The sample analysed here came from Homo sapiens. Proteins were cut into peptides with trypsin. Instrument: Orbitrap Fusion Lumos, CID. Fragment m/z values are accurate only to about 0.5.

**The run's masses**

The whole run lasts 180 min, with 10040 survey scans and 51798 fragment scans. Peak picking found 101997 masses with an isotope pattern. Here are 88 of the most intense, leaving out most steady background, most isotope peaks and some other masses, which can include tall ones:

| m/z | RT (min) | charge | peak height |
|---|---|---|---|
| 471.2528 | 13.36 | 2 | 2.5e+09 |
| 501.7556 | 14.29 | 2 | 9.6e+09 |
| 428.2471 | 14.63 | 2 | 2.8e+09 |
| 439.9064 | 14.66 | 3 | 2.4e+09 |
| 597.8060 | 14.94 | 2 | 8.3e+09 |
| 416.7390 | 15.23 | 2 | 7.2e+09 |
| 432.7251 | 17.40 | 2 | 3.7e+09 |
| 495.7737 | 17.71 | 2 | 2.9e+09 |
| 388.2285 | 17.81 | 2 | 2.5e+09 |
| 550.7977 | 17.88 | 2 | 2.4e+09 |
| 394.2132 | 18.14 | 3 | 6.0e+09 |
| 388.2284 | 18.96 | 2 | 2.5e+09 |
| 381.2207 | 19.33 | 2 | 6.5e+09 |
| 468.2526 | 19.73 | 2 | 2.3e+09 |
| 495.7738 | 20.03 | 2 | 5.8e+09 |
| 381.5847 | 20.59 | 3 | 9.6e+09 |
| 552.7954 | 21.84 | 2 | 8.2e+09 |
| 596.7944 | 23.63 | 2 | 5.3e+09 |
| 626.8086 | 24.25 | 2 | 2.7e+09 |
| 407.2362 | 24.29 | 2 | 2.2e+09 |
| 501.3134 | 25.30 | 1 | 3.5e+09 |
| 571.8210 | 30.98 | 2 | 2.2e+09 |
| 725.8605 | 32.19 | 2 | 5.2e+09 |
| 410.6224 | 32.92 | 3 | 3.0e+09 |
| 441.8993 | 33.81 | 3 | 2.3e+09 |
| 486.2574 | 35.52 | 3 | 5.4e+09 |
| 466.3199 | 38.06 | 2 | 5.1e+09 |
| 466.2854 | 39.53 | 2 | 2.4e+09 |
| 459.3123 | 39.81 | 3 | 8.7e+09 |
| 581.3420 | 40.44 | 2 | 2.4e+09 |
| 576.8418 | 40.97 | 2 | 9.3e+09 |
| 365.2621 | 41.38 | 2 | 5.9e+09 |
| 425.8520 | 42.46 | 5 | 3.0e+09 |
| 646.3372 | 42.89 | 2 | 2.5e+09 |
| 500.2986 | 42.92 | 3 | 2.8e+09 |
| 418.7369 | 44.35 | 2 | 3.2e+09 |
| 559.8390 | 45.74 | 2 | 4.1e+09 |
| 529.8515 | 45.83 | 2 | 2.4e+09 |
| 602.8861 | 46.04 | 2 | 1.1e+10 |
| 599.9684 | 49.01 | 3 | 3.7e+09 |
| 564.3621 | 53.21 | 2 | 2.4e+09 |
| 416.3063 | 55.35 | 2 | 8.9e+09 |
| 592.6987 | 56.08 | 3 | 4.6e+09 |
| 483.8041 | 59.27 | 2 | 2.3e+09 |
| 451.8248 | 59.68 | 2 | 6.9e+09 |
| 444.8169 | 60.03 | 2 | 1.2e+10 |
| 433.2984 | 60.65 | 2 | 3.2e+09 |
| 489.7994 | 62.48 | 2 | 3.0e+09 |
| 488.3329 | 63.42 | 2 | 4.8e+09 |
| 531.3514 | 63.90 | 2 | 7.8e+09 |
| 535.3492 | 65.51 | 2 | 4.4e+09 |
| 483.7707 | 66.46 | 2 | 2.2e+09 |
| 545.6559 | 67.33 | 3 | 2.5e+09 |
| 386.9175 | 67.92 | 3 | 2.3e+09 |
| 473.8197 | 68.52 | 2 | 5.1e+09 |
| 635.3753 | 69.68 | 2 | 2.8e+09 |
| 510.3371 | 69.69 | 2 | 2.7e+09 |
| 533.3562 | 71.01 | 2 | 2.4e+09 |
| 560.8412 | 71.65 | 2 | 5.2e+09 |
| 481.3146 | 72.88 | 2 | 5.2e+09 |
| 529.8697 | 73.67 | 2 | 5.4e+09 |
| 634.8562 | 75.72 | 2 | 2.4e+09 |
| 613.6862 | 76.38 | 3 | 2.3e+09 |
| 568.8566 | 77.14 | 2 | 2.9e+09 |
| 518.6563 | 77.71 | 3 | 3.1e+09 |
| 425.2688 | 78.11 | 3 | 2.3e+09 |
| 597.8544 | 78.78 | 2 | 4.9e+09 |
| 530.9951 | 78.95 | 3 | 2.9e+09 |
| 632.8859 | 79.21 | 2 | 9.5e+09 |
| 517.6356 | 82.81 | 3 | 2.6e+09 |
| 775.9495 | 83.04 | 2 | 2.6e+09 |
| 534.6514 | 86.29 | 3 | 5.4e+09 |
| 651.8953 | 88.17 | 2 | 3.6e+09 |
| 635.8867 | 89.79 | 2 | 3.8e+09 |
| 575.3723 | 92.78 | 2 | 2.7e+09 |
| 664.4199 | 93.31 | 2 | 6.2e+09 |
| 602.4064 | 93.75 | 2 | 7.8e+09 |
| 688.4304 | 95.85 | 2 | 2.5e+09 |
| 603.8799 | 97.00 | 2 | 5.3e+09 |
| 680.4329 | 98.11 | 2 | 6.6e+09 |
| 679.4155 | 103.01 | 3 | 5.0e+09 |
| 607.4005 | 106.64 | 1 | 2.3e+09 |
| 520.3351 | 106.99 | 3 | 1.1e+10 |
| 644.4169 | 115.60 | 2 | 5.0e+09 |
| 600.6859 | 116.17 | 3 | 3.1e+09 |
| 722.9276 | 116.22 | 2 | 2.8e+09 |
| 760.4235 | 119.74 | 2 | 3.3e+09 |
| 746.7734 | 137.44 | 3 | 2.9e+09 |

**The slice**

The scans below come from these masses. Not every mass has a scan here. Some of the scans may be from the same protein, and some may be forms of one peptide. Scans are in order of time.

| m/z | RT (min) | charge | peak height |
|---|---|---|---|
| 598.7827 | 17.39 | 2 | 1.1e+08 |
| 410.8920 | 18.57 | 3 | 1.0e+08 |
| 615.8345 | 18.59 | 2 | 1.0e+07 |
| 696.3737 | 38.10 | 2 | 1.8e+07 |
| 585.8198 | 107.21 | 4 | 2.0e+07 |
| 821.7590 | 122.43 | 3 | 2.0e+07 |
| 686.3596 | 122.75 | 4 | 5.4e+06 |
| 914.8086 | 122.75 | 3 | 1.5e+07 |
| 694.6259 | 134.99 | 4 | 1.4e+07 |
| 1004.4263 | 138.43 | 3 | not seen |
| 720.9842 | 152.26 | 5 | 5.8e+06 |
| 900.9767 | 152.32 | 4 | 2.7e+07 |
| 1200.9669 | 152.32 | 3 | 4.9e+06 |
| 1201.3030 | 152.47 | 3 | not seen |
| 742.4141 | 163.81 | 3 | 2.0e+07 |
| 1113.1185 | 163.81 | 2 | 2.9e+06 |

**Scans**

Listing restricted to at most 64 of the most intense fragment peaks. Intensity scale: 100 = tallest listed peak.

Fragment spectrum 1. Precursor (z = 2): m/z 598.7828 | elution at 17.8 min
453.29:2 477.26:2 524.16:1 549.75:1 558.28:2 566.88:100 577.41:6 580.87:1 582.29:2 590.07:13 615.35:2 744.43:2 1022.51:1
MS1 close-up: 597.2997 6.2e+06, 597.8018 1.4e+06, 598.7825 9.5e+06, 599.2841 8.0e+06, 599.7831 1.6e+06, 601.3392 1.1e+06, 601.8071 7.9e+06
Matched peaks: y3 = 453.29, b3 = 615.35, b4 = 744.43, b6 = 1022.51, p-H2O²⁺ = 590.07
Best candidate: [TMT6plex]-QQEEM[Oxidation]MR [low, 45%]; or [TMT6plex]-QQEEMM[Oxidation]R [low, 45%]
Positional isomers that this scan does not fully resolve.
Source protein: Non-POU domain-containing octamer-binding protein (NONO, Q15233)

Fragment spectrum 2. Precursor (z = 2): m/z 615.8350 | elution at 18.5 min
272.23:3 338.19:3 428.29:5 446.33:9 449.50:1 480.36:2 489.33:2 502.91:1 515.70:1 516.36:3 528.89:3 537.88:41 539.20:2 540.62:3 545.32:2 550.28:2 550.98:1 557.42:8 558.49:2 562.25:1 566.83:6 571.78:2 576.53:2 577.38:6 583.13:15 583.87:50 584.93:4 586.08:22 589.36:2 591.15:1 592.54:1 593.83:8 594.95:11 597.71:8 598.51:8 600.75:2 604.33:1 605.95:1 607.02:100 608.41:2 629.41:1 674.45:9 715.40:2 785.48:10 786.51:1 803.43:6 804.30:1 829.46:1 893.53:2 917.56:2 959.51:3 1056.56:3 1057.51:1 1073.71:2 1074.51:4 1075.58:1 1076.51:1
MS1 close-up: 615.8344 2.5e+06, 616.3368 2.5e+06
Matched peaks: y2 = 272.23, y4 = 557.42, y6 = 785.48, b2 = 446.33, b4 = 674.45, b5 = 803.43, b6 = 959.51, b7 = 1056.56, p-H2O²⁺ = 607.02, y4 isotope = 558.49, y6 isotope = 786.51, b5 isotope = 804.30, b7 isotope = 1057.51
Best candidate: [TMT6plex]-TDVEERPR [very high, 98%]
Source protein: Helicase-like transcription factor (HLTF, Q14527)

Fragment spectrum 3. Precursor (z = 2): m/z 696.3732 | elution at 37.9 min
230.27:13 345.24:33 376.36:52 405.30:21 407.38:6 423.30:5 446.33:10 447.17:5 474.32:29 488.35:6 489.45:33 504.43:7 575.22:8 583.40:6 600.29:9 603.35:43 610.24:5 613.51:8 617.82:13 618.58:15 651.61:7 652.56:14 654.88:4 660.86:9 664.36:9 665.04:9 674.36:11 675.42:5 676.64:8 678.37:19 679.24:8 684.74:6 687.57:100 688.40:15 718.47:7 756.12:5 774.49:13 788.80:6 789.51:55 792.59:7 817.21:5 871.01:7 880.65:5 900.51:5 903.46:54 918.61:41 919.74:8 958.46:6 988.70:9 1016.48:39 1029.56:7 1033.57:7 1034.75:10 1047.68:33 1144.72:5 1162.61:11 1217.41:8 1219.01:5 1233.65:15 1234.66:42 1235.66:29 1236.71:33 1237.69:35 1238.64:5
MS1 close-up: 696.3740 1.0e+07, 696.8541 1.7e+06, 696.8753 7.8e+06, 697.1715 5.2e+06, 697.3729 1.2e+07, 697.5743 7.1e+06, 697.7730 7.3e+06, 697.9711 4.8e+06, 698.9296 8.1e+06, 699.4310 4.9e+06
Matched peaks: y1 = 376.36, y2 = 489.45, y3 = 618.58, y5 = 789.51, y6 = 918.61, y7 = 1047.68, b1 = 345.24, b2 = 474.32, b3 = 603.35, b5 = 774.49, b6 = 903.46, b7 = 1016.48, y6-H2O = 900.51, y7-H2O = 1029.56, a2 = 446.33, a3 = 575.22, p-H2O²⁺ = 687.57, y6 isotope = 919.74
Best candidate: [TMT6plex]-DEEGNEIK[TMT6plex] [very high, 99%]
Source protein: RNA polymerase-associated protein LEO1 (LEO1, Q8WVC0)

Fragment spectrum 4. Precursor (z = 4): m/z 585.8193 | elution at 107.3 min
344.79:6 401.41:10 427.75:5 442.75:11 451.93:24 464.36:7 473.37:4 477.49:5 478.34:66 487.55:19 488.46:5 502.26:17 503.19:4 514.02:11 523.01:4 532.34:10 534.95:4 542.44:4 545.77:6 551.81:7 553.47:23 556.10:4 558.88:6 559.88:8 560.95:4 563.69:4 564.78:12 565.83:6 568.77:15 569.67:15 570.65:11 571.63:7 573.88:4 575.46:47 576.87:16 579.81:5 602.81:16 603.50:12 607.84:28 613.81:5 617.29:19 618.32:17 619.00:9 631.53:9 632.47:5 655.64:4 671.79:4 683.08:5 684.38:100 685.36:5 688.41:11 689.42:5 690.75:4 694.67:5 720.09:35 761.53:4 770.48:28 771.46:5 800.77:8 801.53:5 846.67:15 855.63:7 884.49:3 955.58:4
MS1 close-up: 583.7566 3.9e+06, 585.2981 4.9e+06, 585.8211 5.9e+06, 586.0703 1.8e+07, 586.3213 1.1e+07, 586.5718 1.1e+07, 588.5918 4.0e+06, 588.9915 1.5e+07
Matched peaks: y4 = 502.26, y5 = 617.29, y7²⁺ = 553.47, y8²⁺ = 602.81, y10²⁺ = 720.09, y11²⁺ = 770.48, y13²⁺ = 855.63, b4 = 532.34, b5 = 631.53, b6 = 688.41, b9²⁺ = 487.55, b10²⁺ = 568.77, y13-H2O²⁺ = 846.67, b8-H2O = 884.49, b9-H2O²⁺ = 478.34, b10-H2O²⁺ = 559.88, y4 isotope = 503.19, b5 isotope = 632.47, b6 isotope = 689.42
Best candidate: [TMT6plex]-GSSAVGLTAYVMK[TMT6plex]DPETR [very high, 99%]
Source protein: DNA replication licensing factor MCM4 (MCM4, P33991)

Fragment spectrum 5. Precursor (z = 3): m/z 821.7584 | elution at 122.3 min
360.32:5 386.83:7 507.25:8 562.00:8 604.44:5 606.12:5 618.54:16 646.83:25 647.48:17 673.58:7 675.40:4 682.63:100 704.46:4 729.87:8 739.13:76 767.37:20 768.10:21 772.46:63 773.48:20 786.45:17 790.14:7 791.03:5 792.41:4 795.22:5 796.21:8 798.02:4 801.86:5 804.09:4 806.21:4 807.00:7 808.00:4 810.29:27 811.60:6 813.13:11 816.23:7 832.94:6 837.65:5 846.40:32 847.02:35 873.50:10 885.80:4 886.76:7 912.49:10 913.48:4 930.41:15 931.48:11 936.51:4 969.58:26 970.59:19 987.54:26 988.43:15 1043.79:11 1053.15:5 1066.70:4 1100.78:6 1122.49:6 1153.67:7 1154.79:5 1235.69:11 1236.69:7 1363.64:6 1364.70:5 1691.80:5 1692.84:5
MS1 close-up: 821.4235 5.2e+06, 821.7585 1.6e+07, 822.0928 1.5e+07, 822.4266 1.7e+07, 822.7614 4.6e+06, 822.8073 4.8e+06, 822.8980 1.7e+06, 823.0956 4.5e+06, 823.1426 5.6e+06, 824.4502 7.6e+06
Matched peaks: y3 = 360.32, y4 = 507.25, y6 = 675.40, y7 = 772.46, y7²⁺ = 386.83, y8 = 873.50, y9 = 930.41, y10 = 987.54, b5 = 704.46, b7 = 936.51, b9 = 1122.49, b10 = 1235.69, b10²⁺ = 618.54, b11²⁺ = 646.83, b12 = 1363.64, b12²⁺ = 682.63, b13²⁺ = 739.13, b14²⁺ = 767.37, b16 = 1691.80, b16²⁺ = 846.40, y9-H2O = 912.49, y10-H2O = 969.58, y12-H2O = 1153.67, b13-H2O²⁺ = 729.87, b16-H2O²⁺ = 837.65, b20-H2O²⁺ or y22²⁺ = 1043.79, y7 isotope = 773.48, y9 isotope = 931.48, y10-H2O isotope = 970.59, y10 isotope = 988.43, y12-H2O isotope = 1154.79, b10 isotope = 1236.69, b12 isotope = 1364.70, b16 isotope = 1692.84
Best candidate: [TMT6plex]-FGQAATMEGIGAIGGTPPAFNRA [very high, 99%]
Source protein: Non-POU domain-containing octamer-binding protein (NONO, Q15233)

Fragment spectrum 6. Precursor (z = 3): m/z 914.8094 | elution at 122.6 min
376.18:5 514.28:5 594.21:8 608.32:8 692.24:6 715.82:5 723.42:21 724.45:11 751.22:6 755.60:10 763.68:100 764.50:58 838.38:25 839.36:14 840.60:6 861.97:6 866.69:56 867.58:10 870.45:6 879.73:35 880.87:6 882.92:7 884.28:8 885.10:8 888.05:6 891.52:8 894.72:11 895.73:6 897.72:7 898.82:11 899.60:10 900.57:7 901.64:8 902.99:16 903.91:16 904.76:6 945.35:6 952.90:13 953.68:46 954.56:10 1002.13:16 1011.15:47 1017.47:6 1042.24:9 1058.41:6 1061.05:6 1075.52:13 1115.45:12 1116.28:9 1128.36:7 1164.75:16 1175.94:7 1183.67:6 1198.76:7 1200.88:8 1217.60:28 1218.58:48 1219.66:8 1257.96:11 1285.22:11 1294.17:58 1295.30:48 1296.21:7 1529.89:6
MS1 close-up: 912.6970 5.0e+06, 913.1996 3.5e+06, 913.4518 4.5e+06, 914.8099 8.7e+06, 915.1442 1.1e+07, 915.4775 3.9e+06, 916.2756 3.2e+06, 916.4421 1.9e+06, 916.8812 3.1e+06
Matched peaks: y1 = 376.18, y4 = 723.42, y5 = 838.38, y8 = 1217.60, y17²⁺ = 1115.45, y18²⁺ = 1164.75, b3 = 514.28, b12²⁺ = 763.68, b15²⁺ = 952.90, b17²⁺ = 1075.52, b6-H2O = 870.45, y3 or y13-H2O³⁺ = 594.21, y5 isotope = 839.36
Best candidate: [TMT6plex]-NAVNIFGLRPVDYTDDESMK[TMT6plex] [very high, 99%]
Source protein: BRCA1-associated RING domain protein 1 (BARD1, Q99728)

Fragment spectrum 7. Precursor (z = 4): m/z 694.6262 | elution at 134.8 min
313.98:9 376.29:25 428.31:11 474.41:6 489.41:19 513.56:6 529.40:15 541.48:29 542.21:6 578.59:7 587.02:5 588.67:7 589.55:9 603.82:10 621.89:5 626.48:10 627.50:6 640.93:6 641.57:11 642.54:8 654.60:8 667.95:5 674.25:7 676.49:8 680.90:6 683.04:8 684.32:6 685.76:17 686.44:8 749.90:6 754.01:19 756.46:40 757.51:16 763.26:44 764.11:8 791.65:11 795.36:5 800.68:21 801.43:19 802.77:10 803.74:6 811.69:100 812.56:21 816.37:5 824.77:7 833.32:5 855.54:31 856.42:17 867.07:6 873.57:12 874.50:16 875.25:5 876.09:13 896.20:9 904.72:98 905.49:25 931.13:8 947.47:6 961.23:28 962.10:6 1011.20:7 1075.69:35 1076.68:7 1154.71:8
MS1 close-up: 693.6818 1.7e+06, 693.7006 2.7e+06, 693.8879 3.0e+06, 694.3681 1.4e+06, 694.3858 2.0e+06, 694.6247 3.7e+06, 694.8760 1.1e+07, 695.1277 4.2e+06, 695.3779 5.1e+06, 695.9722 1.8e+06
Matched peaks: none
Best candidate: no confident match

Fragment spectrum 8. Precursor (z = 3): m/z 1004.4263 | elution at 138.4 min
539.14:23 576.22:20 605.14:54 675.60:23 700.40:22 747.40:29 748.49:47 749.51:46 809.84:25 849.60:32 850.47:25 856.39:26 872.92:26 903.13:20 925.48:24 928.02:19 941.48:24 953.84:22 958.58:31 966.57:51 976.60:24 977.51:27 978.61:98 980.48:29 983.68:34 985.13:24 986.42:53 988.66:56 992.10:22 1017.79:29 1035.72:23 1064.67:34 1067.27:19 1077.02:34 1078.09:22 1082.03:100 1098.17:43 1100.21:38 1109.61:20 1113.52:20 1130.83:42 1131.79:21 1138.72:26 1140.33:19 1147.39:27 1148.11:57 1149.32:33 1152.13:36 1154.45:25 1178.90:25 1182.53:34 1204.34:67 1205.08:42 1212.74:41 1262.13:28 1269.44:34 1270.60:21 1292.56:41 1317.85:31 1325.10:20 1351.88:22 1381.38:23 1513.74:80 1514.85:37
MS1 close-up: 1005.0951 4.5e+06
Matched peaks: y5 = 605.14, y7 = 849.60, y8 = 978.61, b6 = 977.51, b10 = 1513.74, b15²⁺ = 1082.03, b16²⁺ = 1147.39, b17²⁺ = 1204.34, y6-H2O = 700.40, y18-H2O²⁺ = 1154.45, b16-H2O²⁺ = 1138.72, y16²⁺ or b14²⁺ = 1017.79, y20²⁺ or b8 = 1269.44, b10 isotope = 1514.85
Best candidate: [TMT6plex]-PFDPQYYEDEFEDEEMLDEEGR [moderate, 70%]
Source protein: RNA polymerase-associated protein LEO1 (LEO1, Q8WVC0), if the peptide is right

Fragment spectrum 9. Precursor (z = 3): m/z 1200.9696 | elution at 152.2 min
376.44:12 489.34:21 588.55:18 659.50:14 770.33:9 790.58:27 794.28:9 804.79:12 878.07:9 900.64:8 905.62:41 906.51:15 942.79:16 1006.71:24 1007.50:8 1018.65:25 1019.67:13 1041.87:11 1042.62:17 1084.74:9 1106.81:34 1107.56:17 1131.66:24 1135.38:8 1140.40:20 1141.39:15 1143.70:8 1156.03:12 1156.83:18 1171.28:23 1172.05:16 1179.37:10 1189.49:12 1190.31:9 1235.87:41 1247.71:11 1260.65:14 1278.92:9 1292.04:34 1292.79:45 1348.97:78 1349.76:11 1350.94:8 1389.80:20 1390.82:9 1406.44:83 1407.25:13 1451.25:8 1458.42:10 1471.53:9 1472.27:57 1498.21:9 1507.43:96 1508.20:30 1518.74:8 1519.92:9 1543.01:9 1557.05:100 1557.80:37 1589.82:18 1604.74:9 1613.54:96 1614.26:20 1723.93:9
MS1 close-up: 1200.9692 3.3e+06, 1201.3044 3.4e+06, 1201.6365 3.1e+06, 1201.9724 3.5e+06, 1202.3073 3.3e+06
Matched peaks: y1 = 376.44, y2 = 489.34, y3 = 588.55, y4 = 659.50, y5 = 790.58, y6 = 905.62, y7 = 1018.65, y8 = 1131.66, y9 = 1260.65, y10 = 1389.80, y11 = 1518.74, y12 = 1589.82, b6 = 900.64, b8 = 1084.74, b9 = 1247.71, b11²⁺ = 770.33, b13²⁺ = 878.07, b14²⁺ = 942.79, b15²⁺ = 1006.71, b16²⁺ = 1041.87, b17²⁺ = 1106.81, b18²⁺ = 1171.28, b19²⁺ = 1235.87, b20²⁺ = 1292.04, b21²⁺ = 1348.97, b22²⁺ = 1406.44, b24²⁺ = 1507.43, b25²⁺ = 1557.05, b26²⁺ = 1613.54, b24-H2O²⁺ = 1498.21, y6 isotope = 906.51, y7 isotope = 1019.67, y10 isotope = 1390.82, y11 isotope = 1519.92
Best candidate: [TMT6plex]-LAHHLVALYYQSEEQAEEELLDMAVLK[TMT6plex] [very high, 99%]
Source protein: DNA replication licensing factor MCM4 (MCM4, P33991)

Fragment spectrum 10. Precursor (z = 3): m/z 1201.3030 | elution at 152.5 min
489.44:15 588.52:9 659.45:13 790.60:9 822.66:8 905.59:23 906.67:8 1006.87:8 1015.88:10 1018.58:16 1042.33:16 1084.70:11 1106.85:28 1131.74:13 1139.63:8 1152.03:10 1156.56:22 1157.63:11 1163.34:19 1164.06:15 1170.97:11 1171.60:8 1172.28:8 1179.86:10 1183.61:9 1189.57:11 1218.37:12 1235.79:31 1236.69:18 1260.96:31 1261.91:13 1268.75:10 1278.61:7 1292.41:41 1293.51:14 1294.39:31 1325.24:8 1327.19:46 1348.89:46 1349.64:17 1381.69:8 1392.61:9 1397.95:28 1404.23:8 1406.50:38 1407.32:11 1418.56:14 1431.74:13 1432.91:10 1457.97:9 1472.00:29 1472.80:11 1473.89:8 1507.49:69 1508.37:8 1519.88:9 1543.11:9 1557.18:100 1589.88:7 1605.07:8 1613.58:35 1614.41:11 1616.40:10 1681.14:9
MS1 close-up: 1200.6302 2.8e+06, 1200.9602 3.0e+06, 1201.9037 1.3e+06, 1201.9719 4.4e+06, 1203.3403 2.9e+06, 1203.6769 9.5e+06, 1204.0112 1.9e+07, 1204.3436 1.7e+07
Matched peaks: y2 = 489.44, y3 = 588.52, y4 = 659.45, y5 = 790.60, y6 = 905.59, y7 = 1018.58, y8 = 1131.74, y9 = 1260.96, y12 = 1589.88, b8 = 1084.70, b15²⁺ = 1006.87, b16²⁺ = 1042.33, b17²⁺ = 1106.85, b18²⁺ = 1170.97, b19²⁺ = 1235.79, b20²⁺ = 1292.41, b21²⁺ = 1348.89, b22²⁺ = 1406.50, b23²⁺ = 1472.00, b24²⁺ = 1507.49, b25²⁺ = 1557.18, b26²⁺ = 1613.58, y6 isotope = 906.67, y9 isotope = 1261.91
Best candidate: [TMT6plex]-LAHHLVALYYQSEEQAEEELLDMAVLK[TMT6plex] selected as M+1 [moderate, 80%]; or [TMT6plex]-LAHHLVALYYQ[Deamidated]SEEQAEEELLDMAVLK[TMT6plex] [very low, 10%]; or [TMT6plex]-LAHHLVALYYQSEEQ[Deamidated]AEEELLDMAVLK[TMT6plex] [very low, 10%]
The 1 Da shift has two readings: isotope or deamidation.
Source protein: DNA replication licensing factor MCM4 (MCM4, P33991)

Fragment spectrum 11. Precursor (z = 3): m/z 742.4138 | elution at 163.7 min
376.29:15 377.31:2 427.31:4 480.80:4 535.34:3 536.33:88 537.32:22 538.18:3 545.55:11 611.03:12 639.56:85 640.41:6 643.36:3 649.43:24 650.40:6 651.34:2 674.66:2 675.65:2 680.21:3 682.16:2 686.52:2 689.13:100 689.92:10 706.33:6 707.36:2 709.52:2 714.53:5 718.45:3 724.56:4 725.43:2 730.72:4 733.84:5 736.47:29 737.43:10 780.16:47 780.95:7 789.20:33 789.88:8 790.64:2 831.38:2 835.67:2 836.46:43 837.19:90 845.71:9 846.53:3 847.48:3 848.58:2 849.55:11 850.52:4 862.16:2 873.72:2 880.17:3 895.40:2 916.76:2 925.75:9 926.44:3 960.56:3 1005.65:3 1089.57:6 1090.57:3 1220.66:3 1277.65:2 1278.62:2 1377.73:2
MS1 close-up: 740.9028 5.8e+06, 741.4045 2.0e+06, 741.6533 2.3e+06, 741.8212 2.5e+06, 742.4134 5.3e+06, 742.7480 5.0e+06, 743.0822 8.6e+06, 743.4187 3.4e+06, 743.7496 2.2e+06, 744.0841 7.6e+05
Matched peaks: y1 = 376.29, y2 = 536.33, y3 = 649.43, y4 = 736.47, y5 = 849.55, y7 = 1005.65, b5 = 847.48, b6 = 960.56, b7 = 1089.57, b7²⁺ = 545.55, b8 = 1220.66, b8²⁺ = 611.03, b9 = 1277.65, b9²⁺ = 639.56, b10²⁺ = 689.13, b12²⁺ = 789.20, b13²⁺ = 845.71, b14²⁺ = 925.75, y4-H2O = 718.45, b12-H2O²⁺ = 780.16, b13-H2O²⁺ = 836.46, y1 isotope = 377.31, y2 isotope = 537.32, y3 isotope = 650.40, y4 isotope = 737.43, y5 isotope = 850.52, b7 isotope = 1090.57
Best candidate: [TMT6plex]-EVFELLEMGVLSLC[Carbamidomethyl]K[TMT6plex] [very high, 99%]
Source protein: Protein CMSS1 (CMSS1, Q9BQ75)

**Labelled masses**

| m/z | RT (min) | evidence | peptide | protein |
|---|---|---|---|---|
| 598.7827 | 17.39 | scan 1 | [TMT6plex]-QQEEM[Oxidation]MR (site uncertain) | NONO |
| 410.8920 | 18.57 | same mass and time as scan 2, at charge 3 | [TMT6plex]-TDVEERPR | HLTF |
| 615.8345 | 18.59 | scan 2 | [TMT6plex]-TDVEERPR | HLTF |
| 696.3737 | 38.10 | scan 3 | [TMT6plex]-DEEGNEIK[TMT6plex] | LEO1 |
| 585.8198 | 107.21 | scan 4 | [TMT6plex]-GSSAVGLTAYVMK[TMT6plex]DPETR | MCM4 |
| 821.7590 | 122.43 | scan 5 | [TMT6plex]-FGQAATMEGIGAIGGTPPAFNRA | NONO |
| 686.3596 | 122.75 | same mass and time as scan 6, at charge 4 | [TMT6plex]-NAVNIFGLRPVDYTDDESMK[TMT6plex] | BARD1 |
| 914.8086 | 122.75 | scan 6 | [TMT6plex]-NAVNIFGLRPVDYTDDESMK[TMT6plex] | BARD1 |
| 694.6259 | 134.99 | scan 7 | unknown | - |
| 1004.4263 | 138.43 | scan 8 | [TMT6plex]-PFDPQYYEDEFEDEEMLDEEGR (uncertain) | LEO1, if the peptide is right |
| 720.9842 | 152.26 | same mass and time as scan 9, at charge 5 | [TMT6plex]-LAHHLVALYYQSEEQAEEELLDMAVLK[TMT6plex] | MCM4 |
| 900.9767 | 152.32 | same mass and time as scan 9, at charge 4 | [TMT6plex]-LAHHLVALYYQSEEQAEEELLDMAVLK[TMT6plex] | MCM4 |
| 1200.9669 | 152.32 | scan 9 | [TMT6plex]-LAHHLVALYYQSEEQAEEELLDMAVLK[TMT6plex] | MCM4 |
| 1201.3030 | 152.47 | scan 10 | [TMT6plex]-LAHHLVALYYQSEEQAEEELLDMAVLK[TMT6plex] selected as M+1 (uncertain) | MCM4 |
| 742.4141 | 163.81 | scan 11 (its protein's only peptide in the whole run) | [TMT6plex]-EVFELLEMGVLSLC[Carbamidomethyl]K[TMT6plex] | CMSS1 (rests on one peptide) |
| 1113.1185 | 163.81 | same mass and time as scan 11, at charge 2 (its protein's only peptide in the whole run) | [TMT6plex]-EVFELLEMGVLSLC[Carbamidomethyl]K[TMT6plex] | CMSS1 (rests on one peptide) |

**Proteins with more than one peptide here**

- Scans 1 and 5: 2 peptides of Non-POU domain-containing octamer-binding protein (NONO, Q15233). These scans cover residues 358-364 and 435-457 of its 471 residues.
- Scans 4, 9 and 10: 2 peptides of DNA replication licensing factor MCM4 (MCM4, P33991). These scans cover residues 537-554 and 662-688 of its 863 residues.